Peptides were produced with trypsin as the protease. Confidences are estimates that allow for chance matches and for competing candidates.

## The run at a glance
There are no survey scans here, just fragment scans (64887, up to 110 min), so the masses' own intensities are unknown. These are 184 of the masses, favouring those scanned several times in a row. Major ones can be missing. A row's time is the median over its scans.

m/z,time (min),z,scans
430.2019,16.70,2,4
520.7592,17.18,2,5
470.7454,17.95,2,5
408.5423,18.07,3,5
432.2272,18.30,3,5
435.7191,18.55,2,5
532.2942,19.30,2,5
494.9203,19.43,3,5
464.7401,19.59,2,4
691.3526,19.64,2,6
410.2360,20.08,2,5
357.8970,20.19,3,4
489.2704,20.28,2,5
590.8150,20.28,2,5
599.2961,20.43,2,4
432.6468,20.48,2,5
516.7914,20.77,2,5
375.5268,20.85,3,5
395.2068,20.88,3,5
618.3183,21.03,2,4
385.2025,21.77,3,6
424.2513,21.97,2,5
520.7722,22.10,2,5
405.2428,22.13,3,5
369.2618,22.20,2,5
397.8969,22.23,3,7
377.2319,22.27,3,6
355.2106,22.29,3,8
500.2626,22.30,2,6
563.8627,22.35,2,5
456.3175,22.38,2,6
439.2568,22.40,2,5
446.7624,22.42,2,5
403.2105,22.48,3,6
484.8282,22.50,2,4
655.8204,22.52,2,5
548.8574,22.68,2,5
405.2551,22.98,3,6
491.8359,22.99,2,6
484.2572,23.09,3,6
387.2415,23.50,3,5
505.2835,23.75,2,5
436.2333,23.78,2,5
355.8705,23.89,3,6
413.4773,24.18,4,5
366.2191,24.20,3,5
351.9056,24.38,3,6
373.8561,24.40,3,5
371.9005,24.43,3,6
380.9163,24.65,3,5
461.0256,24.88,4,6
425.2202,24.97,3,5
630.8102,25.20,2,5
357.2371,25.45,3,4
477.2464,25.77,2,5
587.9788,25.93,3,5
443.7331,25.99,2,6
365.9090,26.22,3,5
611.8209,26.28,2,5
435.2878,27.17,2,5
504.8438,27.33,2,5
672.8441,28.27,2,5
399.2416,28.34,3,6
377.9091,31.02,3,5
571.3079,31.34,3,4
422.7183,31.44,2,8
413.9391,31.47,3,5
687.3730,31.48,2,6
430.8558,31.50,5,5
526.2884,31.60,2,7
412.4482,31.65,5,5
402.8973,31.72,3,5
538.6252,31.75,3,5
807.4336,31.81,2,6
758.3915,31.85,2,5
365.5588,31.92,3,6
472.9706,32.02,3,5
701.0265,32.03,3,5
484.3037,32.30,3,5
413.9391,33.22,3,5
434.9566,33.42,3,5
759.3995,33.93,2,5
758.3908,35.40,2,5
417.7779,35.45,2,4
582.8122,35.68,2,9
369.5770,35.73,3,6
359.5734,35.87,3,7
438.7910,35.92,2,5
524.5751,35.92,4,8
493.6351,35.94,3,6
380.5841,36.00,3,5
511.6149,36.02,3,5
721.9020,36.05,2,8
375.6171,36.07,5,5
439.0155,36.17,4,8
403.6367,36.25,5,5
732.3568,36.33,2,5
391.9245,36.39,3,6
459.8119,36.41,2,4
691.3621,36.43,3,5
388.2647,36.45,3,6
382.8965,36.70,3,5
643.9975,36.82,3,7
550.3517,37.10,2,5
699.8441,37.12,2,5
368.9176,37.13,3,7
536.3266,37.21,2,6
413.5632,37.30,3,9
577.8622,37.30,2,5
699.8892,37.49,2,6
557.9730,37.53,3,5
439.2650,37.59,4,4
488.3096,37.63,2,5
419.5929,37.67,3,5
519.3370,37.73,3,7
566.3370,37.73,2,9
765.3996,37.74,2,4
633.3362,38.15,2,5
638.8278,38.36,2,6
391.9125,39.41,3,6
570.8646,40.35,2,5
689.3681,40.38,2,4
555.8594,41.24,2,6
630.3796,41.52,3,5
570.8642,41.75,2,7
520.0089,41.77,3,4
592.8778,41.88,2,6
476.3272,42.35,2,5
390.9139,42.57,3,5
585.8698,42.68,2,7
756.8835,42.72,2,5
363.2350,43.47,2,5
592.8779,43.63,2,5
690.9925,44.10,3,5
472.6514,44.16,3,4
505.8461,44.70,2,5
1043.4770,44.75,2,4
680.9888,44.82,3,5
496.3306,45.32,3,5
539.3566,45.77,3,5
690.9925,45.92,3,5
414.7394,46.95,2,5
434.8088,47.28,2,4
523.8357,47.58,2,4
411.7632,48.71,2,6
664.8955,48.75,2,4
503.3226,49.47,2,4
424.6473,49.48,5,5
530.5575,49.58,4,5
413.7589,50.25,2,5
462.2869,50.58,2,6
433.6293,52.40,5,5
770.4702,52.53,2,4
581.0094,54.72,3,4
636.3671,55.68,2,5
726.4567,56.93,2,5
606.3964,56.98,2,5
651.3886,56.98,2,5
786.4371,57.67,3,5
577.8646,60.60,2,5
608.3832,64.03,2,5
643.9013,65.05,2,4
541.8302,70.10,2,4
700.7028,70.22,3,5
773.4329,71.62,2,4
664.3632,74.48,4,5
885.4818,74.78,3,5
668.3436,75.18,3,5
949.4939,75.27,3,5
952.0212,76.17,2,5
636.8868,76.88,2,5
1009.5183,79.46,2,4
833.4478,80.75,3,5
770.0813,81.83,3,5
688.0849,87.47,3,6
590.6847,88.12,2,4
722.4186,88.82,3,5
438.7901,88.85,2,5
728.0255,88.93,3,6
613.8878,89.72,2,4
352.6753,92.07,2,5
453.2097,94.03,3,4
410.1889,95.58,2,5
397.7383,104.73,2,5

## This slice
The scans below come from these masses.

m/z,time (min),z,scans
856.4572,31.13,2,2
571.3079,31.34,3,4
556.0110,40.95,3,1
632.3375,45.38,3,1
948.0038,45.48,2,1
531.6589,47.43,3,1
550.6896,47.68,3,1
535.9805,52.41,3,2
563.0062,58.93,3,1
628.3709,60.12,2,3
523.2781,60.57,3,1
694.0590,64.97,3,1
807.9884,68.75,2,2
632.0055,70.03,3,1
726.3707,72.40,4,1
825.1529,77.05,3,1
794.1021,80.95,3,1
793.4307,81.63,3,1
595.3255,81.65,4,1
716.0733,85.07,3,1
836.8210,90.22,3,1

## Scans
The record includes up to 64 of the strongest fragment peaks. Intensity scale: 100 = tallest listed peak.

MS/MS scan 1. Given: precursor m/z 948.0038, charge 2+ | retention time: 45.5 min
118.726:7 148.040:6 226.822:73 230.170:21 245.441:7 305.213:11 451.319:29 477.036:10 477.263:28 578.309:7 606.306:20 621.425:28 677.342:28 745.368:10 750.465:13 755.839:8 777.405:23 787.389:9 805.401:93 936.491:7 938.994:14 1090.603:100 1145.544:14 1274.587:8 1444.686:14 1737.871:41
Matched peaks:
305.213 tag ion
451.319 y1+
477.263 b2+
578.309 a3+
606.306 b3+
621.425 y3+
677.342 b4+
750.465 y4+
777.405 a5+
787.389 b5-H2O+
805.401 b5+
938.994 precursor-H2O++
1090.603 y7+
1145.544 b8+
1274.587 b9+
1444.686 b11+
Proposed peptide: [+304.2071]-GDEAQPNEEGLK[+304.2071] (99%)

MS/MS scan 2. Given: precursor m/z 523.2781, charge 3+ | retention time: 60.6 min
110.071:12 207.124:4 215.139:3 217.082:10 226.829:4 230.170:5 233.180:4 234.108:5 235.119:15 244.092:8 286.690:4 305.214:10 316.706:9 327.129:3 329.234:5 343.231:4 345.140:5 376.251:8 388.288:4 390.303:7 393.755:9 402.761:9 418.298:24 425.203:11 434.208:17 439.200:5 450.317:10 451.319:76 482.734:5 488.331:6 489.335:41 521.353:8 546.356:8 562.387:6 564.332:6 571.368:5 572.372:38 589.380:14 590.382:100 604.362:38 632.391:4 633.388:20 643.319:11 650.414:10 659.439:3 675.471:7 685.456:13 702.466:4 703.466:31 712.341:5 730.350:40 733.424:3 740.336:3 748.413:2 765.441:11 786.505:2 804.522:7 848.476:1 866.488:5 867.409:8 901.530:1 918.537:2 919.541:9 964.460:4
Matched peaks:
110.071 immonium H
305.214 tag ion
376.251 b1+
425.203 y7-H2O++
434.208 y7++
482.734 y8++
489.335 b2+
604.362 b3+
643.319 y5+
712.341 y6-H2O+
730.350 y6+
867.409 y7+
964.460 y8+
Proposed peptide: [+304.2071]-ALDPHSSFFSR (99%)
Likely interfering peptide: [+304.2071]-IATITDQAK[+304.2071] (3+), giving y1+ 451.319, b3+ 590.382, y3+ 650.414, b4+ 703.466, y4+ 765.441, y5+ 866.488, b6+ 919.541

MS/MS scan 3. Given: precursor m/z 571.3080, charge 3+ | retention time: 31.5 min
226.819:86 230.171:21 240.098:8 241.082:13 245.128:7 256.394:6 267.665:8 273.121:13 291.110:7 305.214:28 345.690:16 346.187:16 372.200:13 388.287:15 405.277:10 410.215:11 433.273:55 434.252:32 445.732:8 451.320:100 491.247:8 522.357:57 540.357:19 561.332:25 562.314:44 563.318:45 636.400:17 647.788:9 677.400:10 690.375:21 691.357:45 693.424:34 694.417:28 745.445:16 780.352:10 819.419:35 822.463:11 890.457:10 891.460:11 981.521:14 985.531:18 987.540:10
Matched peaks:
305.214 tag ion
405.277 a1+
433.273 b1+
451.320 y1+
522.357 y2+
562.314 b2+
636.400 y3+
691.357 b3+
693.424 y4+
819.419 b4+
822.463 y5+
890.457 b5+
891.460 b5+ iso1
Proposed peptide: [+304.2071]-QQ[+0.9840]EQAEGNAK[+304.2071] (60%); [+304.2071]-QQEQ[+0.9840]AEGNAK[+304.2071] (25%); [+304.2071]-Q[+0.9840]QEQAEGNAK[+304.2071] (10%)
These differ only in where the modification sits.

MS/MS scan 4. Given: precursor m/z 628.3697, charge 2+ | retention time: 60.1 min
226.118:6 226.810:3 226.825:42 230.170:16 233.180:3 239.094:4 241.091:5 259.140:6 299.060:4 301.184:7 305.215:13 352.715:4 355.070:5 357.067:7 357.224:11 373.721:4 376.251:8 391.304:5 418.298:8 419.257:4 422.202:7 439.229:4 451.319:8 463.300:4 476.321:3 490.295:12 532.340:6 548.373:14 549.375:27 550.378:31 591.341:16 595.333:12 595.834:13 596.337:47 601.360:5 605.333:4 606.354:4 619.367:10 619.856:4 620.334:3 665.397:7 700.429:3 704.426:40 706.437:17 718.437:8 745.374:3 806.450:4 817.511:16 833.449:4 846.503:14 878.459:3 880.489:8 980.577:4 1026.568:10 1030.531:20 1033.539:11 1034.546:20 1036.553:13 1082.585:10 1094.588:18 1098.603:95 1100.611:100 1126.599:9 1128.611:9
Matched peaks:
259.140 y2-NH3+
305.215 tag ion
376.251 b1+
422.202 y3-NH3+
439.229 y3+
591.341 b3+
619.367 precursor-H2O++
619.856 precursor-NH3++
665.397 y5+
704.426 b4+
817.511 b5+
880.489 y7+
980.577 b6+
Proposed peptide: [+304.2071]-ATNLLYTR (98%)

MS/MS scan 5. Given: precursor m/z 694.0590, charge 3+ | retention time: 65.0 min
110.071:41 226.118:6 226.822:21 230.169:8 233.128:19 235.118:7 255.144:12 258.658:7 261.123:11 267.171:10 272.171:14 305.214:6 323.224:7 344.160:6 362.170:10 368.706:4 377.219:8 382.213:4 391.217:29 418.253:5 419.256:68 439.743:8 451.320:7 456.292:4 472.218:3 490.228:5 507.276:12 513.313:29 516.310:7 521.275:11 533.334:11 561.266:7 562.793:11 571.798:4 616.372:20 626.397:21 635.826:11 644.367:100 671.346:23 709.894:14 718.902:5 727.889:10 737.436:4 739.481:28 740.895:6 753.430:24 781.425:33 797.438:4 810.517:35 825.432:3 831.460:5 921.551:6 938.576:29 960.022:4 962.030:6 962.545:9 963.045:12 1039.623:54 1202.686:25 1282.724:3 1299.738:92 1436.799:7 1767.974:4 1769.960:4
Matched peaks:
110.071 immonium H
226.118 int. PQ
233.128 int. PY-CO
235.118 int. HP
255.144 y2-NH3+
261.123 int. PY
272.171 y2+
305.214 tag ion
344.160 int. PYT-H2O
362.170 int. PYT
382.213 b4-H2O++
391.217 b4++
419.256 b1+
439.743 b5++
456.292 y4+
490.228 int. PYTQ
513.313 y5+
516.310 b2+
521.275 b6++
561.266 int. PYTQA
562.793 b7-H2O++
571.798 b7++
616.372 a3+
626.397 y6+
635.826 b8++
644.367 b3+
671.346 b9++
709.894 y13-H2O++
718.902 y13++
727.889 b10++
739.481 y7+
753.430 a4+
781.425 b4+
810.517 y8+
831.460 y15++
921.551 y9-NH3+
938.576 y9+
1039.623 y10+
1202.686 y11+
1299.738 y12+
1436.799 y13+
Proposed peptide: [+304.2071]-NPQHPYTQALIGAIPR (99%)

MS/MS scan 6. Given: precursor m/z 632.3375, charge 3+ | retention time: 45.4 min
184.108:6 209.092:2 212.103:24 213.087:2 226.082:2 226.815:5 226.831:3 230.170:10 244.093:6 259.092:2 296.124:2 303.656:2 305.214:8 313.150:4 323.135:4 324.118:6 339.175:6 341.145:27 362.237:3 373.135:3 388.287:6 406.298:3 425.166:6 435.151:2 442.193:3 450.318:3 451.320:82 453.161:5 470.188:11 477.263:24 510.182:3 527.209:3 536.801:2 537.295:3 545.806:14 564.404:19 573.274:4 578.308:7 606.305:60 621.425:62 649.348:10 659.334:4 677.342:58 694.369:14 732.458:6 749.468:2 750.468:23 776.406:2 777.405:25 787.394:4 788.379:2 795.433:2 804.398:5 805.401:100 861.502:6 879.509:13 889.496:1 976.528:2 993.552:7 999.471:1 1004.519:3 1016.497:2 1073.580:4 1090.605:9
Same neutral mass as scan 1, in a different charge state and at about the same time. Recurring here: scan 1's b2+, b3+, b4+, b5+, y1+, y3+, y4+ and y7+.
Matched peaks:
184.108 int. PN-CO
212.103 int. PN
226.082 int. NE-H2O
244.093 int. NE
259.092 int. EE
305.214 tag ion
323.135 int. PNE-H2O
341.145 int. PNE
362.237 b1+
373.135 int. NEE
451.320 y1+
470.188 int. PNEE
477.263 b2+
527.209 int. PNEEG
536.801 y7-H2O++
537.295 y7-NH3++
545.806 y7++
564.404 y2+
578.308 a3+
606.305 b3+
621.425 y3+
649.348 a4+
659.334 b4-H2O+
677.342 b4+
732.458 y4-H2O+
750.468 y4+
777.405 a5+
787.394 b5-H2O+
788.379 b5-NH3+
805.401 b5+
861.502 y5-H2O+
879.509 y5+
976.528 y6-NH3+
993.552 y6+
999.471 b7-NH3+
1016.497 b7+
1073.580 y7-NH3+
1090.605 y7+
Proposed peptide: [+304.2071]-GDEAQPNEEGLK[+304.2071] (99%)

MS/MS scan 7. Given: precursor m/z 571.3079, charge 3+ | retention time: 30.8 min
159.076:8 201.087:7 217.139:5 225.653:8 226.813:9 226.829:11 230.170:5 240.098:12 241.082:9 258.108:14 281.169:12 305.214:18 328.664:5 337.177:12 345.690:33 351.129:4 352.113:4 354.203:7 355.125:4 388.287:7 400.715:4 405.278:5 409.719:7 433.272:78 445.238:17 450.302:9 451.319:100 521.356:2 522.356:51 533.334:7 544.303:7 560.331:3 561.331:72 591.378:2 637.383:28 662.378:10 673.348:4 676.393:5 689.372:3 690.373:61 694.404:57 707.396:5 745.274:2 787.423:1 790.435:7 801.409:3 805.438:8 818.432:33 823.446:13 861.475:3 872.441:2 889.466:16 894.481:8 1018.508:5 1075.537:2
Matched peaks:
201.087 int. AE
240.098 int. QE-H2O
258.108 int. QE
305.214 tag ion
405.278 a1+
433.272 b1+
451.319 y1+
522.356 y2+
533.334 a2+
544.303 b2-NH3+
561.331 b2+
637.383 y3+
662.378 a3+
673.348 b3-NH3+
676.393 y4-H2O+
690.373 b3+
694.404 y4+
790.435 a4+
801.409 b4-NH3+
805.438 y5-H2O+
818.432 b4+
823.446 y5+
861.475 a5+
872.441 b5-NH3+
889.466 b5+
894.481 y6+
1018.508 b6+
1075.537 b7+
Proposed peptide: [+304.2071]-QQEQAEGN[+0.9840]AK[+304.2071] (99%)

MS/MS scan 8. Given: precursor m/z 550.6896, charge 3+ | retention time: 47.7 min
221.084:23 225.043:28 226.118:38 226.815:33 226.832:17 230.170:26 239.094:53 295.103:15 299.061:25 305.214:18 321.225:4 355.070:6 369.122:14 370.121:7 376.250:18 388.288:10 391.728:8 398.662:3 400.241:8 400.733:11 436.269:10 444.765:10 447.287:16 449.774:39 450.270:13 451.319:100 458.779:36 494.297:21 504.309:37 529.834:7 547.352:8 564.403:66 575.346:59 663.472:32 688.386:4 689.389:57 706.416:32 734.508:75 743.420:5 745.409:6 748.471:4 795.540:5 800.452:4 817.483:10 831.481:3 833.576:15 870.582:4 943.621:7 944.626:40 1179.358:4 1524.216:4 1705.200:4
Matched peaks:
305.214 tag ion
400.241 b6-H2O++
400.733 b6-NH3++
449.774 b7-H2O++
450.270 b7-NH3++
451.319 y1+
458.779 b7++
494.297 b8++
564.403 y2+
663.472 y3+
734.508 y4+
800.452 b6-NH3+
817.483 b6+
833.576 y5+
Proposed peptide: AAGANK[+304.2071]VAVIK[+304.2071] (99%)

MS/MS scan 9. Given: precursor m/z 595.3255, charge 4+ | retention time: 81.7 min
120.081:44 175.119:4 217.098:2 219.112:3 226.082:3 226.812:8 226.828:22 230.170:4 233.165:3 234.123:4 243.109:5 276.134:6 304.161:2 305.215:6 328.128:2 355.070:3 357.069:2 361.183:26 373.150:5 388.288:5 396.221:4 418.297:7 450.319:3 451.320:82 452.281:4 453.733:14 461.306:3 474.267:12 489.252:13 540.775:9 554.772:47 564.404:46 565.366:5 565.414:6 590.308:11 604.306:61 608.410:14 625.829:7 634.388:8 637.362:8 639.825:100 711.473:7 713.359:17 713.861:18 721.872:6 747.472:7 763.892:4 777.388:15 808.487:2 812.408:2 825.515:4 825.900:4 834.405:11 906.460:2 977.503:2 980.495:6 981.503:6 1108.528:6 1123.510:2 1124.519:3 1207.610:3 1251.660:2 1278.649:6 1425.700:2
Matched peaks:
120.081 immonium F
219.112 int. AF
243.109 int. QN
276.134 int. FQ
305.215 tag ion
396.221 b4++
451.320 y1+
453.733 b5++
489.252 b6++
554.772 b7++
564.404 y2+
604.306 b8++
639.825 b9++
711.473 y3+
713.359 b10++
713.861 b10++ iso1
777.388 b11++
808.487 y4-NH3+
825.515 y4+
825.900 b12-NH3++
834.405 b12++
906.460 b5+
977.503 b6+
1108.528 b7+
1207.610 b8+
1278.649 b9+
1425.700 b10+
Proposed peptide: [+304.2071]-SRQDDAMVAFQNFIK[+304.2071] (99%)

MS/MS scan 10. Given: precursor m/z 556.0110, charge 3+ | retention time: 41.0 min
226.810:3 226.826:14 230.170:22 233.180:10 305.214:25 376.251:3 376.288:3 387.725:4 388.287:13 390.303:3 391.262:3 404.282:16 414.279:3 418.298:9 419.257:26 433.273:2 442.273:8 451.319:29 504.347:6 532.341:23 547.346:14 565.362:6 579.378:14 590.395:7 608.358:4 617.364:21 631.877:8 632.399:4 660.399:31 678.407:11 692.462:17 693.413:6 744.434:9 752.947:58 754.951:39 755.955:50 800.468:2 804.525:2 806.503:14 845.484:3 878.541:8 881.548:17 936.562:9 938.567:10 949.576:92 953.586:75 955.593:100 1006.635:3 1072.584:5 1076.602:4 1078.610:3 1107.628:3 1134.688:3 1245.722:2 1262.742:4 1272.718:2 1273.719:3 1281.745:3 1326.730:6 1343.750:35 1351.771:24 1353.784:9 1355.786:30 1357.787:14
Matched peaks:
305.214 tag ion
376.288 a1+
404.282 b1+
451.319 y1+
504.347 a2+
532.341 b2+
590.395 y2-NH3+
608.358 b8++
631.877 y8++
632.399 a3+
660.399 b3+
804.525 y4-NH3+
845.484 b5+
1006.635 y6+
1134.688 y7+
1245.722 y8-NH3+
1262.742 y8+
Proposed peptide: [+304.2071]-VQQNATLRK[+304.2071] (90%)

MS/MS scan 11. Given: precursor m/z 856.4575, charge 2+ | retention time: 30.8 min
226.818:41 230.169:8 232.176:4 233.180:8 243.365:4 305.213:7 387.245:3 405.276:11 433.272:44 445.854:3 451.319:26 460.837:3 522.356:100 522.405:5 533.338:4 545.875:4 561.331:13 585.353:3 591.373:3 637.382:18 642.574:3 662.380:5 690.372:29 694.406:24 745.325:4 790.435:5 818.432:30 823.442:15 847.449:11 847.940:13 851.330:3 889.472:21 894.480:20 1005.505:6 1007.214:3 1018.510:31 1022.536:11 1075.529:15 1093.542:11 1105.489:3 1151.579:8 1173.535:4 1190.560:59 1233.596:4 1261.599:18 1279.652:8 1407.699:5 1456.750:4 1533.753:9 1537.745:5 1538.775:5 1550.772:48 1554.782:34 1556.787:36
Same neutral mass as scan 7, in a different charge state and at about the same time. The peaks in common include scan 7's b6+, b7+, y1+, y2+, y3+, y4+, y5+ and y6+.
Matched peaks:
305.213 tag ion
405.276 a1+
433.272 b1+
451.319 y1+
522.356 y2+
533.338 a2+
561.331 b2+
637.382 y3+
662.380 a3+
690.372 b3+
694.406 y4+
790.435 a4+
818.432 b4+
823.442 y5+
847.449 precursor-H2O++
847.940 precursor-NH3++
889.472 b5+
894.480 y6+
1005.505 y7-NH3+
1018.510 b6+
1022.536 y7+
1075.529 b7+
1151.579 y8+
1173.535 b8-NH3+
1190.560 b8+
1233.596 a9+
1261.599 b9+
1279.652 y9+
Proposed peptide: [+304.2071]-QQEQAEGN[+0.9840]AK[+304.2071] (99%)

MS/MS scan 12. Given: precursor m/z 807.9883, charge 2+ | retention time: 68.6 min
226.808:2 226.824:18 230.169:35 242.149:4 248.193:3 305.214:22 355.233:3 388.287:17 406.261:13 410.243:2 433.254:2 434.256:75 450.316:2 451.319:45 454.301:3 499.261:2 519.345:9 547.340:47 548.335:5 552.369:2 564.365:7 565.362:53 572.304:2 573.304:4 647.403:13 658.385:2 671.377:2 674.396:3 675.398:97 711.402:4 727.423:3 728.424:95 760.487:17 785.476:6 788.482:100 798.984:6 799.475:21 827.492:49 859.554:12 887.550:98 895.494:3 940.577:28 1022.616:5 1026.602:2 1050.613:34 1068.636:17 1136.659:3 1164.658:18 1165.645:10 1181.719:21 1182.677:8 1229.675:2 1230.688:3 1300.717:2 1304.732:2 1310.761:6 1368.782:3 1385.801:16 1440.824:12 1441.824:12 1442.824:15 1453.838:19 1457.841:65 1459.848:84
Matched peaks:
242.149 int. LQ
305.214 tag ion
355.233 int. LQL
406.261 a1+
434.256 b1+
451.319 y1+
454.301 int. LQLV
519.345 a2+
547.340 b2+
548.335 y2-NH3+
565.362 y2+
647.403 a3+
675.398 b3+
711.402 y3-NH3+
728.424 y3+
760.487 a4+
788.482 b4+
798.984 precursor-H2O++
799.475 precursor-NH3++
827.492 y4+
859.554 a5+
887.550 b5+
940.577 y5+
1022.616 a6+
1050.613 b6+
1068.636 y6+
1136.659 a7+
1164.658 b7+
1181.719 y7+
Proposed peptide: [+304.2071]-ELQLVYNK[+304.2071] (99%)

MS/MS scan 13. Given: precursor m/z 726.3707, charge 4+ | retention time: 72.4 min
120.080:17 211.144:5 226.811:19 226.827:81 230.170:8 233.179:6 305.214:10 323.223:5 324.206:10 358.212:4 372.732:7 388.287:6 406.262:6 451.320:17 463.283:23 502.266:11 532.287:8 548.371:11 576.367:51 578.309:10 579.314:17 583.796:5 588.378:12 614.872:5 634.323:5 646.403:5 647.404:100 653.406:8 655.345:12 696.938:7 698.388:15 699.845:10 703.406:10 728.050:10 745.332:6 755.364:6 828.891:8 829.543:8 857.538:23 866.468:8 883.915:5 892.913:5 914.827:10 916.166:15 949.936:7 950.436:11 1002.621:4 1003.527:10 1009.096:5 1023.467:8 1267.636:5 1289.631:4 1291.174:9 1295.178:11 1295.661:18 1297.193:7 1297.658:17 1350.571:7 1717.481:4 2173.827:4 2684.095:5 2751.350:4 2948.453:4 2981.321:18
Matched peaks:
120.080 immonium F
211.144 int. PL
305.214 tag ion
358.212 int. PLF
406.262 b1+
463.283 b2+
502.266 y5++
548.371 a3+
576.367 b3+
583.796 y6++
588.378 y2+
634.323 y7++
647.404 b4+
699.845 y8++
703.406 y3+
755.364 y9-NH3++
829.543 a6+
857.538 b6+
866.468 y4+
883.915 y11-H2O++
892.913 y11++
949.936 y12++
950.436 y12++ iso1
1003.527 y5+
1023.467 y13++
1267.636 y7+
Proposed peptide: [+304.2071]-TGIAPLFNEEQMTYHYDK[+304.2071]H (99%)

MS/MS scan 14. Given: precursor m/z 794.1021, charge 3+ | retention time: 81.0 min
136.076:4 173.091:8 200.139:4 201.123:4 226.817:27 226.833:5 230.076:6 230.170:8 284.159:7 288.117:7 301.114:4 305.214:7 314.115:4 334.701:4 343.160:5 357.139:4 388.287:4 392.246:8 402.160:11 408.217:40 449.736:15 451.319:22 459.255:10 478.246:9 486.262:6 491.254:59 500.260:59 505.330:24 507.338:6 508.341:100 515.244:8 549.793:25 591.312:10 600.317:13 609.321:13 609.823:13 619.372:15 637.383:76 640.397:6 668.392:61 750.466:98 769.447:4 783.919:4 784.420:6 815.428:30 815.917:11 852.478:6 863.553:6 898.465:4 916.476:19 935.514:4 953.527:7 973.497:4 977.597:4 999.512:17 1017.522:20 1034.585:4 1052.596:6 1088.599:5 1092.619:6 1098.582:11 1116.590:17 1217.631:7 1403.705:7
Matched peaks:
136.076 immonium Y
173.091 int. TA
201.123 int. TV
230.076 int. DN
288.117 int. TAD
301.114 int. ADN
305.214 tag ion
343.160 int. DNI
392.246 b1+
402.160 int. TADN
451.319 y1+
505.330 b2+
508.341 y2+
619.372 y3-H2O+
637.383 y3+
640.397 a3+
668.392 b3+
750.466 y4+
815.428 b4+
852.478 b5-CH4SO+
863.553 y5+
898.465 b5-H2O+
916.476 b5+
953.527 b6-CH4SO+
977.597 y6+
999.512 b6-H2O+
1017.522 b6+
1052.596 b7-CH4SO+
1088.599 a7+
1092.619 y7+
1098.582 b7-H2O+
1116.590 b7+
1217.631 b8+
1403.705 b10+
Proposed peptide: [+304.2071]-SLYM[+15.9949]TTVTADNILEGK[+304.2071] (99%)

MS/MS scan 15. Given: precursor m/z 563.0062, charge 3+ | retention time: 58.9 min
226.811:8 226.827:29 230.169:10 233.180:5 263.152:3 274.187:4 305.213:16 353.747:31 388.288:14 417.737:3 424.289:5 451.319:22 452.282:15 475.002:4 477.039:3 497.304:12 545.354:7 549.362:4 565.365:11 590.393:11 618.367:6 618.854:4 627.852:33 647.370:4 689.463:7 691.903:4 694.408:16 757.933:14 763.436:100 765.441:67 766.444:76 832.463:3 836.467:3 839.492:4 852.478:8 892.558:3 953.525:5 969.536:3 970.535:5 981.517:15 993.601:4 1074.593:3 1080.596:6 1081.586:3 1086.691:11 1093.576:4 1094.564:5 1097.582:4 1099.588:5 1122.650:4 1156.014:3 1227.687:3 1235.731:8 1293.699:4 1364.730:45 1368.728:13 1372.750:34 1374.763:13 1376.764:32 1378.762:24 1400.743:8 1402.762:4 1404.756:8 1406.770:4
Matched peaks:
305.213 tag ion
353.747 y3++
424.289 a1+
451.319 y1+
452.282 b1+
497.304 y6++
565.365 b2+
590.393 y2-NH3+
618.367 y8++
618.854 b8++
689.463 y3-NH3+
694.408 b3+
852.478 b5+
892.558 y5+
953.525 a6+
981.517 b6+
993.601 y6+
1080.596 b7+
1122.650 y7+
1235.731 y8+
Proposed peptide: [+304.2071]-FLETGEVRK[+304.2071] (99%)

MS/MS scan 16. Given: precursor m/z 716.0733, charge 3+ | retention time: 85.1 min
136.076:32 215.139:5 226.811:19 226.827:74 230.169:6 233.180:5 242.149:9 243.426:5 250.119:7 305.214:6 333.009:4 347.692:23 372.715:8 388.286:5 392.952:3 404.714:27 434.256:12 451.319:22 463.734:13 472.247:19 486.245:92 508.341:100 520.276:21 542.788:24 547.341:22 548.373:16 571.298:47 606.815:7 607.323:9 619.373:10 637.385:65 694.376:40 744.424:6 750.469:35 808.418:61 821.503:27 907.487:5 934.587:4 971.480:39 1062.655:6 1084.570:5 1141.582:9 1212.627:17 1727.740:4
Matched peaks:
136.076 immonium Y
242.149 int. IGA
305.214 tag ion
434.256 b1+
451.319 y1+
508.341 y2+
547.341 b2+
619.373 y3-H2O+
637.385 y3+
694.376 b3+
744.424 b4-CH4SO+
750.469 y4+
808.418 b4+
821.503 y5+
907.487 b5-CH4SO+
934.587 y6+
971.480 b5+
1062.655 y8+
1084.570 b6+
1141.582 b7+
1212.627 b8+
Proposed peptide: [+304.2071]-EIM[+15.9949]NYIGALALEGK[+304.2071] (99%)

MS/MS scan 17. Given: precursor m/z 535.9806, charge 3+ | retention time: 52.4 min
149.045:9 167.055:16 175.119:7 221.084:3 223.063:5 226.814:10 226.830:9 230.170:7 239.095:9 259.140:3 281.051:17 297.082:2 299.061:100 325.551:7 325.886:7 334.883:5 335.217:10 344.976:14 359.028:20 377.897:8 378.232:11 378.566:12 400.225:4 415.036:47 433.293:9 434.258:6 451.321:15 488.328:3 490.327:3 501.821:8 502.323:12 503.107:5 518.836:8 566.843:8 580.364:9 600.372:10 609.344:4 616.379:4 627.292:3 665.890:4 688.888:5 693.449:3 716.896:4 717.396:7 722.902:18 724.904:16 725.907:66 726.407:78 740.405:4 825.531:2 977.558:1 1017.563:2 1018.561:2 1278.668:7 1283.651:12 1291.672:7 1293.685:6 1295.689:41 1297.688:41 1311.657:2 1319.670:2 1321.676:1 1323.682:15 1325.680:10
Matched peaks:
175.119 y1+
259.140 y2-NH3+
434.258 b1+
490.327 b3++
518.836 b4++
600.372 b5++
627.292 y5+
665.890 b6++
Proposed peptide: [+304.2071]-ELK[+304.2071]GYMTR (90%)

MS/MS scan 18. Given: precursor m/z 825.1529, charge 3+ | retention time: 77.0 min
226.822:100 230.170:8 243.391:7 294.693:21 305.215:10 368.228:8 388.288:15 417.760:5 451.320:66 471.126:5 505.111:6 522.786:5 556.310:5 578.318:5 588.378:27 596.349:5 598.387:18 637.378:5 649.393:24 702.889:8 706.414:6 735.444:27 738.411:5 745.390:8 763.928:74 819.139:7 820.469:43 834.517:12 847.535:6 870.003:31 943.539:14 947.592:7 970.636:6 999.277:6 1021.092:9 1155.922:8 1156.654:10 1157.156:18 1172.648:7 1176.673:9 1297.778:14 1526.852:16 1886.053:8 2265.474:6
Matched peaks:
294.693 y2++
305.215 tag ion
368.228 y3++
417.760 y4++
451.320 y1+
588.378 y2+
649.393 b9++
702.889 y10++
706.414 b11++
735.444 y3+
738.411 y11++
763.928 b12++
820.469 b13++
834.517 y4+
870.003 b14++
943.539 b15++
947.592 y5+
1176.673 y8+
1297.778 b9+
1526.852 b12+
1886.053 b15+
Proposed peptide: [+304.2071]-EIRPVVALDGGDIVFHK[+304.2071] (99%)

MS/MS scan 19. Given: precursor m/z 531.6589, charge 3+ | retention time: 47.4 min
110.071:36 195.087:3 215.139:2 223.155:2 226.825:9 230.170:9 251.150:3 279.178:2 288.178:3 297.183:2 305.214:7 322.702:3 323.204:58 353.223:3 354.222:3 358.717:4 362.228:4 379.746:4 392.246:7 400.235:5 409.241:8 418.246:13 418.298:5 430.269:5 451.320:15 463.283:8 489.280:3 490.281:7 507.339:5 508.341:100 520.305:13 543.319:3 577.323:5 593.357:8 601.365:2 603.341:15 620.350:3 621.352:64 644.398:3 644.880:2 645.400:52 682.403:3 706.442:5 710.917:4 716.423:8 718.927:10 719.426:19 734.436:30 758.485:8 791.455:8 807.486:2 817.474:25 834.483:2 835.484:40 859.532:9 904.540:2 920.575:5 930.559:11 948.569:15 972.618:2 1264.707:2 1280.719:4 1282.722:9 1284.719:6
Matched peaks:
110.071 immonium H
195.087 int. HG
215.139 int. TI
223.155 int. LH-CO
251.150 int. LH
305.214 tag ion
323.204 y3++
379.746 y4++
392.246 b1+
430.269 y5++
451.320 y1+
463.283 b2+
508.341 y2+
520.305 b3+
543.319 b8++
593.357 a4+
601.365 y9++
603.341 b4-H2O+
621.352 b4+
645.400 y3+
706.442 a5+
716.423 b5-H2O+
734.436 b5+
758.485 y4+
807.486 a6+
817.474 b6-H2O+
835.484 b6+
859.532 y5+
920.575 a7+
930.559 b7-H2O+
948.569 b7+
972.618 y6+
Proposed peptide: [+304.2071]-SAGTITLHGK[+304.2071] (99%)

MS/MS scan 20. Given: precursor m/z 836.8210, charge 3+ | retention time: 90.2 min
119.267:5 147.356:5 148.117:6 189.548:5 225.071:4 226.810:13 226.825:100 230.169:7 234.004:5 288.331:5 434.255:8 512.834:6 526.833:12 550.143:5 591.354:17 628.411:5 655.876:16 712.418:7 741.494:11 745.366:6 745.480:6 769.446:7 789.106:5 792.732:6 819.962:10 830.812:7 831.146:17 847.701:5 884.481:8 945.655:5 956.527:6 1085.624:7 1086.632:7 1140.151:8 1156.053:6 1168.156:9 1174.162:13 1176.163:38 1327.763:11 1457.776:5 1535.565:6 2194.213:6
Matched peaks:
434.255 b1+
526.833 b4++
591.354 b5++
628.411 y5+
655.876 b6++
712.418 b7++
741.494 y6+
769.446 b8++
819.962 b9++
830.812 precursor-H2O+++
831.146 precursor-NH3+++
884.481 b10++
1085.624 y9+
1086.632 y9+ iso1
1327.763 y11+
Proposed peptide: [+304.2071]-EK[+304.2071]SVEELNTELLNLLR (99%)

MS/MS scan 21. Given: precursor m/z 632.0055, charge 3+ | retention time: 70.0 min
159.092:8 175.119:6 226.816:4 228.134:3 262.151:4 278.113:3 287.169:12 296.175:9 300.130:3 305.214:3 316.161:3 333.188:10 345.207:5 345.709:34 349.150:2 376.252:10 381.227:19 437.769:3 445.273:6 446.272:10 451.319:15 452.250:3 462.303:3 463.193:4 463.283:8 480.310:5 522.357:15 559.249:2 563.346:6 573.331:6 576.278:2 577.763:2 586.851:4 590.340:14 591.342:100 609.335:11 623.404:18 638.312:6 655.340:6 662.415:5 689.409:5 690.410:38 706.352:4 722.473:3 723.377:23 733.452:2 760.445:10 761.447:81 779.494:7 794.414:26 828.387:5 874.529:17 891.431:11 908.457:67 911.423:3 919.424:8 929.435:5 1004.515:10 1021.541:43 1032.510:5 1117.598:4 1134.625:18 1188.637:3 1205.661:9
Matched peaks:
159.092 immonium W
305.214 tag ion
445.273 b2-CH4SO+
451.319 y1+
452.250 b1+
522.357 y2+
623.404 y3+
638.312 b3+
722.473 y4+
779.494 y5+
828.387 b4+
911.423 b5-H2O+
929.435 b5+
Proposed peptide: [+304.2071]-M[+15.9949]GEW[+3.9949]TWGVTAK[+304.2071] (40%); another sequence or form (60%)

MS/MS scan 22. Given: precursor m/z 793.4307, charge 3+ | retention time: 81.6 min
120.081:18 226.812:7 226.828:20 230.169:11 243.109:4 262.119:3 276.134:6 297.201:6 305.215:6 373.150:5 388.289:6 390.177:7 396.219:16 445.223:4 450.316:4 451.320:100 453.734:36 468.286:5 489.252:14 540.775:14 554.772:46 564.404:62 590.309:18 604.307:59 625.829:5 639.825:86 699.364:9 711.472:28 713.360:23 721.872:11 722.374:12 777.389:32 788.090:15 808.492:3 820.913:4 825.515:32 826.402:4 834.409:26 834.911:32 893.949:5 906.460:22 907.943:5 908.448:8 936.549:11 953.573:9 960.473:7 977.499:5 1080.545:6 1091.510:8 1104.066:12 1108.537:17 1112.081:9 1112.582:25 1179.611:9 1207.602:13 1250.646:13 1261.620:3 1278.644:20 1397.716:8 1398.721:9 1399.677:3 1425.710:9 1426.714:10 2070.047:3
Same neutral mass as scan 9, at another charge and at about the same time. The peaks in common include scan 9's b10+, b10++, b11++, b12++, y1+, y2+, y3+ and y4+.
Matched peaks:
120.081 immonium F
243.109 int. QN
262.119 int. NF
276.134 int. FQ
305.215 tag ion
390.177 int. FQN
396.219 b4++
445.223 b5-NH3++
451.320 y1+
453.734 b5++
489.252 b6++
554.772 b7++
564.404 y2+
604.307 b8++
639.825 b9++
711.472 y3+
713.360 b10++
777.389 b11++
808.492 y4-NH3+
825.515 y4+
834.409 b12++
834.911 b12++ iso1
906.460 b5+
907.943 b13++
908.448 b13++ iso1
936.549 y5-NH3+
953.573 y5+
960.473 b6-NH3+
977.499 b6+
1080.545 a7+
1091.510 b7-NH3+
1108.537 b7+
1179.611 a8+
1207.602 b8+
1250.646 a9+
1261.620 b9-NH3+
1278.644 b9+
1397.716 a10+
1398.721 a10+ iso1
1425.710 b10+
1426.714 b10+ iso1
Proposed peptide: [+304.2071]-SRQDDAMVAFQNFIK[+304.2071] (99%)

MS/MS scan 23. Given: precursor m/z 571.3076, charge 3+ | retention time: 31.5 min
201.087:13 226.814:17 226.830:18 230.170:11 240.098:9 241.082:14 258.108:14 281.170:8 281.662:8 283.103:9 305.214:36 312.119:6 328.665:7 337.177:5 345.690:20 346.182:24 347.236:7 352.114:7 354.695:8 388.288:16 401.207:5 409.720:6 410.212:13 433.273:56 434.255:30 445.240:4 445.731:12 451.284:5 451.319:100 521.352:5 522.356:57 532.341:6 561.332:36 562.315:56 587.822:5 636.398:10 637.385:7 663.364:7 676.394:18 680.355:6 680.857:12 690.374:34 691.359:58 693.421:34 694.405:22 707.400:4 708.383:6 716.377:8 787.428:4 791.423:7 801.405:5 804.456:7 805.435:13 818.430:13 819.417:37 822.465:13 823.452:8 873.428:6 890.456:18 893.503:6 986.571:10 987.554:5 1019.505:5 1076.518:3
Matched peaks:
201.087 int. AE
240.098 int. EQ-H2O
258.108 int. EQ
305.214 tag ion
433.273 b1+
451.319 y1+
522.356 y2+
562.315 b2+
636.398 y3+
663.364 a3+
676.394 y4-NH3+
691.359 b3+
693.421 y4+
791.423 a4+
801.405 b4-H2O+
804.456 y5-H2O+
805.435 y5-NH3+
819.417 b4+
822.465 y5+
873.428 b5-NH3+
890.456 b5+
893.503 y6+
1019.505 b6+
1076.518 b7+
Proposed peptide: [+304.2071]-QQ[+0.9840]EQAEGNAK[+304.2071] (45%); [+304.2071]-Q[+0.9840]QEQAEGNAK[+304.2071] (40%); [+304.2071]-QQEQ[+0.9840]AEGNAK[+304.2071] (10%)
These differ only in where the modification sits.

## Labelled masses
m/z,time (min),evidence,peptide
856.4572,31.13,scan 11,[+304.2071]-QQEQAEGN[+0.9840]AK[+304.2071]
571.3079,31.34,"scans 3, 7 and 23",[+304.2071]-QQEQAEGN[+0.9840]AK[+304.2071]
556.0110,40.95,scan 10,[+304.2071]-VQQNATLRK[+304.2071]
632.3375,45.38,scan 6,[+304.2071]-GDEAQPNEEGLK[+304.2071]
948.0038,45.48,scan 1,[+304.2071]-GDEAQPNEEGLK[+304.2071]
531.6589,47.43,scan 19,[+304.2071]-SAGTITLHGK[+304.2071]
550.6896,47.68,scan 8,AAGANK[+304.2071]VAVIK[+304.2071]
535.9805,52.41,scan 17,[+304.2071]-ELK[+304.2071]GYMTR
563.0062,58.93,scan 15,[+304.2071]-FLETGEVRK[+304.2071]
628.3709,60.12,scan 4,[+304.2071]-ATNLLYTR
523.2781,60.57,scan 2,[+304.2071]-ALDPHSSFFSR
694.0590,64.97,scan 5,[+304.2071]-NPQHPYTQALIGAIPR
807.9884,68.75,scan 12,[+304.2071]-ELQLVYNK[+304.2071]
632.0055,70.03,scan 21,[+304.2071]-M[+15.9949]GEW[+3.9949]TWGVTAK[+304.2071] (only a guess)
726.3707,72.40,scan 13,[+304.2071]-TGIAPLFNEEQMTYHYDK[+304.2071]H
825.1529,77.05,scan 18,[+304.2071]-EIRPVVALDGGDIVFHK[+304.2071]
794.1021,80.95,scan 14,[+304.2071]-SLYM[+15.9949]TTVTADNILEGK[+304.2071]
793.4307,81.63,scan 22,[+304.2071]-SRQDDAMVAFQNFIK[+304.2071]
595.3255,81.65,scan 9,[+304.2071]-SRQDDAMVAFQNFIK[+304.2071]
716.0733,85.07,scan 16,[+304.2071]-EIM[+15.9949]NYIGALALEGK[+304.2071]
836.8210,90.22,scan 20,[+304.2071]-EK[+304.2071]SVEELNTELLNLLR